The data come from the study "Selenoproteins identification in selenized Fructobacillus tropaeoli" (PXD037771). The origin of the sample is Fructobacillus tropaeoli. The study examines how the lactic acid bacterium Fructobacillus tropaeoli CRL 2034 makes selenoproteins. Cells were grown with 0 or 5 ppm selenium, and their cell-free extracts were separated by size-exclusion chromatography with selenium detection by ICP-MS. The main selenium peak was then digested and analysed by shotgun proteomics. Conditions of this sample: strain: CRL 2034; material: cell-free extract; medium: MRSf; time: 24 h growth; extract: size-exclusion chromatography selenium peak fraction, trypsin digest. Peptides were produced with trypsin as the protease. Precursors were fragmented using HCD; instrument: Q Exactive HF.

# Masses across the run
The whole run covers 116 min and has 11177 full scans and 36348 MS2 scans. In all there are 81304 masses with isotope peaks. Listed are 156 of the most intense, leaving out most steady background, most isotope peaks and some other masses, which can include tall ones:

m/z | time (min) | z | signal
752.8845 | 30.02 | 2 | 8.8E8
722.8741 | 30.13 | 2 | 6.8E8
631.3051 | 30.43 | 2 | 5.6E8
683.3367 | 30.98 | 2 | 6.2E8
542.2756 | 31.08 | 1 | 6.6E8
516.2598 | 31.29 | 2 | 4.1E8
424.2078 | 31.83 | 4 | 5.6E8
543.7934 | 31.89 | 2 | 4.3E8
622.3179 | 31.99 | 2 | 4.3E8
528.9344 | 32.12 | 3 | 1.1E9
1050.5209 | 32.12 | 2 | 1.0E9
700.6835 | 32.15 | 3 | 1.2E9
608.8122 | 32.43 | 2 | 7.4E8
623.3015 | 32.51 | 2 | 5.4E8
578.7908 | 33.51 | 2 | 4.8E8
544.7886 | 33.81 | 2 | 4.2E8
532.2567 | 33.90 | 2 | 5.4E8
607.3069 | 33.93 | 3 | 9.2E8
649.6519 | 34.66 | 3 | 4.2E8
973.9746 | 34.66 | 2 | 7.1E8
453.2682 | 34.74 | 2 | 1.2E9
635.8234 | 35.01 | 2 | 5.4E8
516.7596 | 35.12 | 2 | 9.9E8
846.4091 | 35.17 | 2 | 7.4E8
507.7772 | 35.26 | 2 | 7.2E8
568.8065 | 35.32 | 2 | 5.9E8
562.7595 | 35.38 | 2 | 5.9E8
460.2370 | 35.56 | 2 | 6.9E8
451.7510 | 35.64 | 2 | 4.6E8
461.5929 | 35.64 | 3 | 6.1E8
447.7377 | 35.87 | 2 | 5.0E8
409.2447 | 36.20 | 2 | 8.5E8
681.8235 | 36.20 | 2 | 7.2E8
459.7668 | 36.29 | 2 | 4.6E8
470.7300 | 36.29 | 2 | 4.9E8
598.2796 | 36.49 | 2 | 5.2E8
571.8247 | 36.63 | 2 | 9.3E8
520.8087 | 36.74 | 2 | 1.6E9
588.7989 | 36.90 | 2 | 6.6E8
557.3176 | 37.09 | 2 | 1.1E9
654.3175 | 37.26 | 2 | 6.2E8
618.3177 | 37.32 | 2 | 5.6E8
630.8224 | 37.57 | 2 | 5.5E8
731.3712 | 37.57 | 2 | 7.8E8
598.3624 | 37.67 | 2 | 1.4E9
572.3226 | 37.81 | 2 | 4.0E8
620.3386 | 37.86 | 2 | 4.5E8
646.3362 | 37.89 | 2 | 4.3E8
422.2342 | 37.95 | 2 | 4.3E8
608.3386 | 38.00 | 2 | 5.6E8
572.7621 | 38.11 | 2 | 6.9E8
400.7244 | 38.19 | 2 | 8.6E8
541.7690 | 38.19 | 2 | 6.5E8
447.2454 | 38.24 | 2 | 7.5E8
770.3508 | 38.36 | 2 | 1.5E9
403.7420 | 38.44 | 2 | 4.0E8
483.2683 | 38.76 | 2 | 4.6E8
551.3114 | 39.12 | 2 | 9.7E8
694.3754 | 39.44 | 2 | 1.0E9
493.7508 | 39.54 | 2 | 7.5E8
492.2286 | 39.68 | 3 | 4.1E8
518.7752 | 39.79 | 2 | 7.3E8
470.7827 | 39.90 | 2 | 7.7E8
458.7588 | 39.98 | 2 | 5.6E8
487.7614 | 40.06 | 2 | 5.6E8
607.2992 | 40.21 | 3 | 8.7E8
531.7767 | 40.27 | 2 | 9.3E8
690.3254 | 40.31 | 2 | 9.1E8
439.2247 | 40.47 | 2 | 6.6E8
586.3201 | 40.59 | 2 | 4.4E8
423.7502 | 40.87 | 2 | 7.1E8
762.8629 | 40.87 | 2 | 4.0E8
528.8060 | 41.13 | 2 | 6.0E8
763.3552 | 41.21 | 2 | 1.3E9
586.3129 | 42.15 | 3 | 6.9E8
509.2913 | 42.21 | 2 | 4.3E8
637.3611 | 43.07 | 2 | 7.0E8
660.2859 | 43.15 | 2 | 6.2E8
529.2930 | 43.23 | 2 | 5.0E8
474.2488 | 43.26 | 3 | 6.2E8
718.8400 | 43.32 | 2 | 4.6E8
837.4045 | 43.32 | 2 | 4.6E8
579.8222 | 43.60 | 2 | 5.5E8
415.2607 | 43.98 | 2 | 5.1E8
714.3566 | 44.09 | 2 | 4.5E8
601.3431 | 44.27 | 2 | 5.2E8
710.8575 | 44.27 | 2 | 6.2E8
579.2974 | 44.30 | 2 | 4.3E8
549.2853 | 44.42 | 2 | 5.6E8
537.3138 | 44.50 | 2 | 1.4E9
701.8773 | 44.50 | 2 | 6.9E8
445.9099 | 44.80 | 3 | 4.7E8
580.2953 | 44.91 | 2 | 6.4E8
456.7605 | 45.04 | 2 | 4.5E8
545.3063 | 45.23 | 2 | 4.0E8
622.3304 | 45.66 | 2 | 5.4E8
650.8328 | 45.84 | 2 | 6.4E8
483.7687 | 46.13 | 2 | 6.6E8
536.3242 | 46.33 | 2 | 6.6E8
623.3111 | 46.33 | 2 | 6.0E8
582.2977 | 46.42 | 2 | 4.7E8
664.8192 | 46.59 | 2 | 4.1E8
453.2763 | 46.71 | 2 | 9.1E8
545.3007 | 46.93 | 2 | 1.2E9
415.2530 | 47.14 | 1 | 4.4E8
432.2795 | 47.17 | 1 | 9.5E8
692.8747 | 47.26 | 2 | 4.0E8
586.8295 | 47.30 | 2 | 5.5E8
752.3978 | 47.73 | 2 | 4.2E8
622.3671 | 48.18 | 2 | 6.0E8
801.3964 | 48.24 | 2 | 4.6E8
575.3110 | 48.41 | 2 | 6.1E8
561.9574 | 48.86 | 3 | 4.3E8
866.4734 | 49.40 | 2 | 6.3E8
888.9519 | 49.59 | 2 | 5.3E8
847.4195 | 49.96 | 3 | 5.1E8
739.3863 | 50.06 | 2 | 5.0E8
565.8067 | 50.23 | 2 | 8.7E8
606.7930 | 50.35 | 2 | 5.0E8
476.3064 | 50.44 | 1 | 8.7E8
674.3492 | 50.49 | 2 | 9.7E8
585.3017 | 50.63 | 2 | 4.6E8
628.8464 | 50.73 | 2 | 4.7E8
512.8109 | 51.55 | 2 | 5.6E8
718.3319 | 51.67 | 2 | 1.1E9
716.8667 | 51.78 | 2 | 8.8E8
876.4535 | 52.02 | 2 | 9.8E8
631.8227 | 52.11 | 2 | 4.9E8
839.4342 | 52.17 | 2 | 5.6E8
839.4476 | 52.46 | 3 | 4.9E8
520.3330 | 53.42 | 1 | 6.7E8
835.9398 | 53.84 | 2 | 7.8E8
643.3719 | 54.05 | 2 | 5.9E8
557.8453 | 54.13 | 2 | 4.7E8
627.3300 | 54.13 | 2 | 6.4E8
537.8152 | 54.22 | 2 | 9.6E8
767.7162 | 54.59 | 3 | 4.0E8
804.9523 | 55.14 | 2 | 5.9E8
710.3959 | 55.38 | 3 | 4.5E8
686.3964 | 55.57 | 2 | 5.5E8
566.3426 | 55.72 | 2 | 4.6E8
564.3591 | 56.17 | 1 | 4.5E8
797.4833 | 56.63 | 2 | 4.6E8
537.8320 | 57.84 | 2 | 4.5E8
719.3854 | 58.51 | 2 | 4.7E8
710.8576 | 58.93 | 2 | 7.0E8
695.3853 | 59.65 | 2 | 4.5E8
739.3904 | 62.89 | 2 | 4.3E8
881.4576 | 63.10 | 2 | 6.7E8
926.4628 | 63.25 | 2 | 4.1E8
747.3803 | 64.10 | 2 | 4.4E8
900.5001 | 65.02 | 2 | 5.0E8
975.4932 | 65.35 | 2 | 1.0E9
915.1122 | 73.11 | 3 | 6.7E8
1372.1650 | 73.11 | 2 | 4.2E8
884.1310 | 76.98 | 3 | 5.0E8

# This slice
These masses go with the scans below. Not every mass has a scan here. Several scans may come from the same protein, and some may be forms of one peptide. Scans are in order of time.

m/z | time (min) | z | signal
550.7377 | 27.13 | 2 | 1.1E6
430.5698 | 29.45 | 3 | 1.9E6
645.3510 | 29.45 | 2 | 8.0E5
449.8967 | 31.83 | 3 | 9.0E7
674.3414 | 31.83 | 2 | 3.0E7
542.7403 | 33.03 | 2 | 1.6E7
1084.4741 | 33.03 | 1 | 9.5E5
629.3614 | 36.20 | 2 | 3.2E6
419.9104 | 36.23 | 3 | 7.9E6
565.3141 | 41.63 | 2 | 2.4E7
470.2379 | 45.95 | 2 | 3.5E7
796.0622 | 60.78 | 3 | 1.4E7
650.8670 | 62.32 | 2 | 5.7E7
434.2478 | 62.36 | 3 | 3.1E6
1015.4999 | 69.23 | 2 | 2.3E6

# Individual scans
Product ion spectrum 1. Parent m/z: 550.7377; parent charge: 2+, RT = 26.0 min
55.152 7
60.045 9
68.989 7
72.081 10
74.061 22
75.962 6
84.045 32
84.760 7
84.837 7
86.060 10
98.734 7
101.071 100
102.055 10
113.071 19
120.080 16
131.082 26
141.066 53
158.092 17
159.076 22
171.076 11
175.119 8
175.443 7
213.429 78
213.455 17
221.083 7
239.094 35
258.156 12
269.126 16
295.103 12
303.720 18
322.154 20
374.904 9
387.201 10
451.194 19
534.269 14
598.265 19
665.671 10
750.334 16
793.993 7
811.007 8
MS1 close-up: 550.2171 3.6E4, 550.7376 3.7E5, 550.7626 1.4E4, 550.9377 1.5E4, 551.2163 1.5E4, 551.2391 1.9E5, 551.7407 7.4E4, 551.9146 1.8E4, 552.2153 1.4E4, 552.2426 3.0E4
What each peak is: 175.119 = y1, 322.154 = y2, 451.194 = y3, 598.265 = y4, 159.076 = b2, 158.092 = y1-NH3, 258.156 = y2-CH4SO, 387.201 = y3-CH4SO, 534.269 = y4-CH4SO, 750.334 = y6-CH4SO, 141.066 = b2-H2O, 269.126 = b3-H2O, 131.082 = a2, 60.045 = imm S, 74.061 = imm T, 84.045 = imm E-H2O, 101.071 = imm Q, 102.055 = imm E, 120.080 = imm F
Best hit: GTQSEFEM(+15.99)R
Reliability: 99%
Could also be: nothing close

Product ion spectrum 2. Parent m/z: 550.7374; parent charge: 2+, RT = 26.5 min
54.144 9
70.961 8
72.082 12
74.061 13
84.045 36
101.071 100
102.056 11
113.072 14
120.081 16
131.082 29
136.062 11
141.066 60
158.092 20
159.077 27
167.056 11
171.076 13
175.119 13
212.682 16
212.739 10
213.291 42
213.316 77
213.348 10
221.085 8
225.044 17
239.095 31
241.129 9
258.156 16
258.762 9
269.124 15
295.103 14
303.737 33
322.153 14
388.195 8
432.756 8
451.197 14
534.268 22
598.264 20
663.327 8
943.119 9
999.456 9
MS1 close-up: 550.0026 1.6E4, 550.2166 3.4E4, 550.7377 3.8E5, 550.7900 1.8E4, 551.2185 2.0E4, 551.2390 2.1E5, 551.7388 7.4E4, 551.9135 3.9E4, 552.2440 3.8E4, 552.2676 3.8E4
The same precursor as scan 1 and at about the same time. Shared peaks include scan 1's b2, y1, y2, y3 and y4.
What each peak is: 175.119 = y1, 322.153 = y2, 451.197 = y3, 598.264 = y4, 159.077 = b2, 158.092 = y1-NH3, 258.156 = y2-CH4SO, 534.268 = y4-CH4SO, 141.066 = b2-H2O, 269.124 = b3-H2O, 131.082 = a2, 74.061 = imm T, 84.045 = imm E-H2O, 101.071 = imm Q, 102.056 = imm E, 120.081 = imm F
Best hit: GTQSEFEM(+15.99)R
Reliability: 99%
Could also be: nothing close

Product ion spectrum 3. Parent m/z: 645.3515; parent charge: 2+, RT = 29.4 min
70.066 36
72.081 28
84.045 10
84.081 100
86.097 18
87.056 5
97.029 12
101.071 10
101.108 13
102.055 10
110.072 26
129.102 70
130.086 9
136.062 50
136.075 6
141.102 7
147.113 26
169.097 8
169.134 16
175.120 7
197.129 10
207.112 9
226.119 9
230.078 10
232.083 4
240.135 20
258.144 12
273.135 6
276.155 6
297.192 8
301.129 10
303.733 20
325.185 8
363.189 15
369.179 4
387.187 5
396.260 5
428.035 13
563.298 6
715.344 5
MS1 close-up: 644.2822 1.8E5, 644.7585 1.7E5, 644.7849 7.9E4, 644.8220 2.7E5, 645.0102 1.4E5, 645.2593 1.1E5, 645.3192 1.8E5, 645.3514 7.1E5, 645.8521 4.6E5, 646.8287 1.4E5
What each peak is: 147.113 = y1, 276.155 = y2, 363.189 = y3, 563.298 = y5, 258.144 = b2, 387.187 = b3, 129.102 = y1-H2O, 130.086 = y1-NH3, 240.135 = b2-H2O, 369.179 = b3-H2O, 101.108 = a1, 72.081 = imm V, 84.045 = imm E-H2O, 84.081 = imm K-NH3, 86.097 = imm L/I, 101.071 = imm Q, 102.055 = imm E
Best hit: KEEIVQTVSEK
Reliability: 99%
Could also be: nothing close

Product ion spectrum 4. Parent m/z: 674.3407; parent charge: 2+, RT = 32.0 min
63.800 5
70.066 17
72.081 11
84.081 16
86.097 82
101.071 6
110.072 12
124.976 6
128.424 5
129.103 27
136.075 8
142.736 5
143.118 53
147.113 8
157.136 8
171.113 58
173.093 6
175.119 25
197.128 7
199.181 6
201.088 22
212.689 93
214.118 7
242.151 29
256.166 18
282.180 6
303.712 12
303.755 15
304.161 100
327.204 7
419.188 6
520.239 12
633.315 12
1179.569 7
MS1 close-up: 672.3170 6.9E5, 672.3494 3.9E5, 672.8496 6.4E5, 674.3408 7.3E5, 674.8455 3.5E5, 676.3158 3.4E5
What each peak is: 175.119 = y1, 304.161 = y2, 419.188 = y3, 520.239 = y4, 633.315 = y5, 171.113 = b2, 242.151 = b3, 143.118 = a2, 173.093 = int. AE-CO, 201.088 = int. AE, 84.081 = imm K-NH3, 86.097 = imm L/I
Best hit: GLAETDKLTDER
Reliability: 99%
Could also be: nothing close

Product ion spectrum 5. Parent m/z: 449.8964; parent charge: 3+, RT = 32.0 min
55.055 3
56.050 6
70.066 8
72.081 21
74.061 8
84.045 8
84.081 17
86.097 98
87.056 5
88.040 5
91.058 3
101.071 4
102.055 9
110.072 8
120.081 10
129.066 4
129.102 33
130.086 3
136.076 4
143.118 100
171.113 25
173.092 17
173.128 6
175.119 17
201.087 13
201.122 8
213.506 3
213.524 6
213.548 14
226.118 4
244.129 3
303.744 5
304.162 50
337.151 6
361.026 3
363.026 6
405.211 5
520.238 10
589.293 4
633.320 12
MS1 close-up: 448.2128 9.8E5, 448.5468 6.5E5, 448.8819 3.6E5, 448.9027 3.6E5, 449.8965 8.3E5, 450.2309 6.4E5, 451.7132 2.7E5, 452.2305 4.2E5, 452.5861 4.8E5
Same neutral mass as scan 4, at another charge and at about the same time. The peaks in common include scan 4's b2, y1, y2, y4 and y5.
What each peak is: 175.119 = y1, 304.162 = y2, 520.238 = y4, 633.320 = y5, 589.293 = y10++, 171.113 = b2, 143.118 = a2, 173.092 = int. AE-CO, 201.087 = int. AE, 244.129 = int. DK, 74.061 = imm T, 84.045 = imm E-H2O, 84.081 = imm K-NH3, 86.097 = imm L/I, 88.040 = imm D, 102.055 = imm E
Best hit: GLAETDKLTDER
Reliability: 90%
Could also be: nothing close

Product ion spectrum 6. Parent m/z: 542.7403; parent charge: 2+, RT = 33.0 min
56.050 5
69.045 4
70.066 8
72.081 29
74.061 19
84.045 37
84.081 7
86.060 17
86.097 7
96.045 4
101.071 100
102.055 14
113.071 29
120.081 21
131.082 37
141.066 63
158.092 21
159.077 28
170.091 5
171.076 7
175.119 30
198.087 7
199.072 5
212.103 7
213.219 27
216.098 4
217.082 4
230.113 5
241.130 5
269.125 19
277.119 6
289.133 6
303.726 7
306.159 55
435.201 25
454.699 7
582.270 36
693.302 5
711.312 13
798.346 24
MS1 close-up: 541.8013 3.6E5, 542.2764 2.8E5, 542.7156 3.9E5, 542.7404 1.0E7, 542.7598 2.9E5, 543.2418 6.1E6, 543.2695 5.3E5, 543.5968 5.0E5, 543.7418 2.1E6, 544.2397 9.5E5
Compared with scan 2, the neutral mass is about 15.99 Da lighter. Shared peaks include that scan's b2 and y1. Moved by the same mass: that scan's y2 to 306.159, y3 to 435.201, y4 to 582.270.
What each peak is: 175.119 = y1, 306.159 = y2, 435.201 = y3, 582.270 = y4, 711.312 = y5, 798.346 = y6, 159.077 = b2, 158.092 = y1-NH3, 289.133 = y2-NH3, 693.302 = y5-H2O, 454.699 = y7-H2O++, 141.066 = b2-H2O, 269.125 = b3-H2O, 131.082 = a2, 198.087 = int. QS-H2O, 199.072 = int. SE-H2O, 212.103 = int. TQ-H2O, 216.098 = int. QS, 217.082 = int. SE, 230.113 = int. TQ, 277.119 = int. EF, 74.061 = imm T, 84.045 = imm E-H2O, 101.071 = imm Q, 102.055 = imm E, 120.081 = imm F
Best hit: GTQSEFEMR
Reliability: 99%
Could also be: nothing close

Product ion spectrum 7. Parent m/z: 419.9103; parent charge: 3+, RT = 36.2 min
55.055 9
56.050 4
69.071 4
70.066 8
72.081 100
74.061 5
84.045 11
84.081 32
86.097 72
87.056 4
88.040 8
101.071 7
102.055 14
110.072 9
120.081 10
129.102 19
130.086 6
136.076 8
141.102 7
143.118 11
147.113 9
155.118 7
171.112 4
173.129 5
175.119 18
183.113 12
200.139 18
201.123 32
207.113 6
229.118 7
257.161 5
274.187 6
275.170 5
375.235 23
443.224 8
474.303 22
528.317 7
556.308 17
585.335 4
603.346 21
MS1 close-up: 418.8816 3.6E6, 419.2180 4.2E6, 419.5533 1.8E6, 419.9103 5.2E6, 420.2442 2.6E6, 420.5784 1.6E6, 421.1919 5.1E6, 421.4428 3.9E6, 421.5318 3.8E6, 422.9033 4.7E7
What each peak is: 175.119 = y1, 274.187 = y2, 375.235 = y3, 474.303 = y4, 603.346 = y5, 200.139 = b2, 257.161 = b3, 443.224 = b5, 556.308 = b6, 585.335 = y5-H2O, 183.113 = b2-NH3, 120.081 = b3-H2O++, 528.317 = a6, 143.118 = int. GI-CO, 171.112 = int. GI, 173.129 = int. VT-CO, 201.123 = int. VT, 229.118 = int. VE, 72.081 = imm V, 74.061 = imm T, 84.045 = imm E-H2O, 84.081 = imm K-NH3, 86.097 = imm L/I, 102.055 = imm E
Best hit: KAGEGIVEVTVR
Reliability: 99%
Could also be: nothing close

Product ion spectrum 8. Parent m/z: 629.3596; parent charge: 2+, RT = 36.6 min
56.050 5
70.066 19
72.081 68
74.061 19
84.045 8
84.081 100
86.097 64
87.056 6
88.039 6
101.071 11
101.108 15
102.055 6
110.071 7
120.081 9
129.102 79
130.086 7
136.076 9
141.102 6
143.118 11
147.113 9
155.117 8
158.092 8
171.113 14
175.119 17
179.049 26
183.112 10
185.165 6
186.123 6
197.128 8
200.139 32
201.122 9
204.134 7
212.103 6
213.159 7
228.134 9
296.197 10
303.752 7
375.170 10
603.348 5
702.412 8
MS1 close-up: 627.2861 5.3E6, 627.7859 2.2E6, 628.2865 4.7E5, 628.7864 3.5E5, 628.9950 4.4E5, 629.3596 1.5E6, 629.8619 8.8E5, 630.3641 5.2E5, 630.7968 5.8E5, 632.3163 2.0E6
The same neutral mass as scan 7, in a different charge state and at about the same time. Recurring here: scan 7's b2, y1 and y5.
What each peak is: 175.119 = y1, 603.348 = y5, 702.412 = y6, 200.139 = b2, 158.092 = y1-NH3, 183.112 = b2-NH3, 101.108 = a1, 72.081 = imm V, 74.061 = imm T, 84.045 = imm E-H2O, 84.081 = imm K-NH3, 86.097 = imm L/I, 102.055 = imm E
Best hit: KAGEGIVEVTVR
Reliability: 90%
Could also be: nothing close

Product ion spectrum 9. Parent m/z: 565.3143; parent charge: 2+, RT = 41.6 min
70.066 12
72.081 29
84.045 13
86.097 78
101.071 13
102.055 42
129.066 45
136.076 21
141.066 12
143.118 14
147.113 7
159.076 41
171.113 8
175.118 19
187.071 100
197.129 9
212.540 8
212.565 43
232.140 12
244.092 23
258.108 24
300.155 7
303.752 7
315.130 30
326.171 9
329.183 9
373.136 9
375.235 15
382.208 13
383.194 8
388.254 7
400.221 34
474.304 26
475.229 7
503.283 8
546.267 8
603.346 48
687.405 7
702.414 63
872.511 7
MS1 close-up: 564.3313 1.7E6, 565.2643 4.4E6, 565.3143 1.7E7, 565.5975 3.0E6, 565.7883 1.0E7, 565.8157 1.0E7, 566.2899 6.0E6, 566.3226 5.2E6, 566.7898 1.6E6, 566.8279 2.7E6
Compared with scan 8, the neutral mass is about 128.09 Da lighter. The peaks in common include that scan's y1, y5 and y6.
What each peak is: 175.118 = y1, 375.235 = y3, 474.304 = y4, 603.346 = y5, 702.414 = y6, 129.066 = b2, 258.108 = b3, 315.130 = b4, 101.071 = a2, 143.118 = int. GI-CO, 159.076 = int. GE-CO, 171.113 = int. GI, 187.071 = int. GE, 244.092 = int. GEG, 300.155 = int. EGI, 72.081 = imm V, 84.045 = imm E-H2O, 86.097 = imm L/I, 102.055 = imm E
Best hit: AGEGIVEVTVR
Reliability: 99%
Could also be: nothing close

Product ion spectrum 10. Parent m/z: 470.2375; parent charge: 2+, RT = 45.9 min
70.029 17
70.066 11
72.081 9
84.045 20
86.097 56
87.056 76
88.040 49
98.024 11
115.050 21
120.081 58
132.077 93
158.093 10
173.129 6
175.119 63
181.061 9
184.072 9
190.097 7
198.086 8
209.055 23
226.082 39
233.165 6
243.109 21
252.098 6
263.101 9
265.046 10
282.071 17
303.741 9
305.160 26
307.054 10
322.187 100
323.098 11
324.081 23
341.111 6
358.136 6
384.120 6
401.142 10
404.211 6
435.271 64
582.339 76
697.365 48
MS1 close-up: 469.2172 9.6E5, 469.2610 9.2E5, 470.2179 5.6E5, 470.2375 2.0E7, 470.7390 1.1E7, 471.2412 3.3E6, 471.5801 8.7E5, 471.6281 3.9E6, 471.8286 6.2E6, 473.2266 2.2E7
What each peak is: 175.119 = y1, 322.187 = y2, 435.271 = y3, 582.339 = y4, 697.365 = y5, 243.109 = b2, 358.136 = b3, 158.093 = y1-NH3, 305.160 = y2-NH3, 404.211 = y6-H2O++, 226.082 = b2-NH3, 341.111 = b3-NH3, 87.056 = a1, 263.101 = int. DF, 84.045 = imm Q-NH3, 86.097 = imm L/I, 88.040 = imm D, 120.081 = imm F
Best hit: NQDFIFR
Reliability: 99%
Could also be: nothing close

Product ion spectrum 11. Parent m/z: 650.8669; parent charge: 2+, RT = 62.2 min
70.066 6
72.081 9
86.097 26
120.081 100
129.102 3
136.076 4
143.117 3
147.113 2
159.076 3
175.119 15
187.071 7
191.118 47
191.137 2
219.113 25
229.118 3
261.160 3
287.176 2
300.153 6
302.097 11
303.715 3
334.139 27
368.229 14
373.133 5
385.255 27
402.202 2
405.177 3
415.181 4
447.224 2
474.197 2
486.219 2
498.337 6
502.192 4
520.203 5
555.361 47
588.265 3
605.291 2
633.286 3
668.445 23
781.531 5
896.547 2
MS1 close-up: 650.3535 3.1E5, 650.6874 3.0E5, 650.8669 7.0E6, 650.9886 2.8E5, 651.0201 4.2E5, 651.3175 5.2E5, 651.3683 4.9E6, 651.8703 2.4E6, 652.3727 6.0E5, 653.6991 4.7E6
What each peak is: 175.119 = y1, 385.255 = y3, 498.337 = y4, 555.361 = y5, 668.445 = y6, 781.531 = y7, 896.547 = y8, 219.113 = b2, 334.139 = b3, 405.177 = b4, 520.203 = b5, 633.286 = b6, 368.229 = y3-NH3, 502.192 = b5-H2O, 191.118 = a2, 605.291 = a6, 159.076 = int. AD-CO, 187.071 = int. AD, 229.118 = int. DL, 300.153 = int. ADL, 302.097 = int. DAD, 373.133 = int. ADAD, 415.181 = int. DADL, 70.066 = imm P, 86.097 = imm L/I, 120.081 = imm F
Best hit: FADADLIGLPIR
Reliability: 99%
Could also be: nothing close

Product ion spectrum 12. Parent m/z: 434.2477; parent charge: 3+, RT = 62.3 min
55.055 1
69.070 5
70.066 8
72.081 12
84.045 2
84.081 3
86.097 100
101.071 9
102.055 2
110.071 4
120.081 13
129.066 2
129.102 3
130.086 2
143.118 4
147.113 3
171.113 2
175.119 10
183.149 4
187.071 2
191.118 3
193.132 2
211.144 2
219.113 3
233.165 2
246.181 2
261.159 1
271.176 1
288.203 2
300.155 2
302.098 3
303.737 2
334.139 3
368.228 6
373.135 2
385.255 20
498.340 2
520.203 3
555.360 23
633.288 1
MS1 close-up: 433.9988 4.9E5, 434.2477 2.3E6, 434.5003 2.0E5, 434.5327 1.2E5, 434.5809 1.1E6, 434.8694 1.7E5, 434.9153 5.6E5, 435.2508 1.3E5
The same neutral mass as scan 11, at another charge and at about the same time. The peaks in common include that scan's b2, b3, b5, b6, y1, y3, y4 and y5.
What each peak is: 175.119 = y1, 288.203 = y2, 385.255 = y3, 193.132 = y3++, 498.340 = y4, 555.360 = y5, 219.113 = b2, 334.139 = b3, 520.203 = b5, 633.288 = b6, 271.176 = y2-NH3, 368.228 = y3-NH3, 191.118 = a2, 143.118 = int. IG-CO, 171.113 = int. IG, 183.149 = int. LP-CO, 187.071 = int. AD, 211.144 = int. LP, 300.155 = int. ADL, 302.098 = int. DAD, 373.135 = int. ADAD, 70.066 = imm P, 86.097 = imm L/I, 120.081 = imm F
Best hit: FADADLIGLPIR
Reliability: 99%
Could also be: nothing close

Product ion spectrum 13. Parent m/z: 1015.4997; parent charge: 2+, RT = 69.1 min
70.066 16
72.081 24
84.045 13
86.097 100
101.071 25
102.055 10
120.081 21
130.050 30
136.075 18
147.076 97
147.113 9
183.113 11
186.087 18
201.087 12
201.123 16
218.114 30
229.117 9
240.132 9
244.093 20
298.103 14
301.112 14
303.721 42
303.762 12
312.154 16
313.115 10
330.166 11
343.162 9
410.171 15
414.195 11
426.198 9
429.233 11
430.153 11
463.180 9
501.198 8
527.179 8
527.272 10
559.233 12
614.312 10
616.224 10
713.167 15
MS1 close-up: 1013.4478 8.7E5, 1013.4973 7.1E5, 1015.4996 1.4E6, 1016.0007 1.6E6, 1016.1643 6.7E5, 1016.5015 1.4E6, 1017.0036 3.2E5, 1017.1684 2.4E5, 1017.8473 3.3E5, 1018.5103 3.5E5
What each peak is: 147.076 = y1, 218.114 = y2, 201.123 = b2, 330.166 = b3, 429.233 = b4, 130.050 = y1-NH3, 201.087 = y2-NH3, 183.113 = b2-H2O, 312.154 = b3-H2O, 186.087 = int. GQ, 229.117 = int. EV, 244.093 = int. NE, 301.112 = int. DGQ, 343.162 = int. EVN, 72.081 = imm V, 84.045 = imm E-H2O, 86.097 = imm L/I, 101.071 = imm Q, 102.055 = imm E
Best hit: ISEVNESIAVLLDGQEDAQ
Reliability: 60%
Could also be: nothing close

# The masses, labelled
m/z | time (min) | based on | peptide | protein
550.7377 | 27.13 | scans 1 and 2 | GTQSEFEM(+15.99)R | proS
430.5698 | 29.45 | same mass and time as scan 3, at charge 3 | KEEIVQTVSEK | Uncharacterized membrane-anchored protein (A0ABN9YXT7)
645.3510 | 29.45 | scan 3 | KEEIVQTVSEK | Uncharacterized membrane-anchored protein (A0ABN9YXT7)
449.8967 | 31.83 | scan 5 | GLAETDKLTDER | Uncharacterized membrane-anchored protein (A0ABN9YXT7)
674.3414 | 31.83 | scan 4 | GLAETDKLTDER | Uncharacterized membrane-anchored protein (A0ABN9YXT7)
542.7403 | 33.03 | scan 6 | GTQSEFEMR | proS
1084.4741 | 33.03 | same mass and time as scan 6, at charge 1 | GTQSEFEMR | proS
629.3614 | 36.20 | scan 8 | KAGEGIVEVTVR | proS
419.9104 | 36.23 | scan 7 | KAGEGIVEVTVR | proS
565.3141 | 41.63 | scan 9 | AGEGIVEVTVR | proS
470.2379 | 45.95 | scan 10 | NQDFIFR | Uncharacterized membrane-anchored protein (A0ABN9YXT7)
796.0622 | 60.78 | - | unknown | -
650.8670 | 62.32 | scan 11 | FADADLIGLPIR | proS
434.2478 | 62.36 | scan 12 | FADADLIGLPIR | proS
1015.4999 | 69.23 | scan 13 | ISEVNESIAVLLDGQEDAQ (uncertain) | proS, if the peptide is right

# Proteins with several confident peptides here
- Scans 1, 2, 6, 7, 8, 9, 11 and 12: 4 peptides of Proline--tRNA ligase (proS, A0ABM9MRV8). These scans cover residues 522-533 and 539-559 of its 578 residues. Scan 13 may belong here too.
- Scans 3, 4, 5 and 10: 3 peptides of Uncharacterized membrane-anchored protein (R53137_KAKDMLNK_01403, A0ABN9YXT7). These scans cover residues 12-18 and 22-44 of its 235 residues.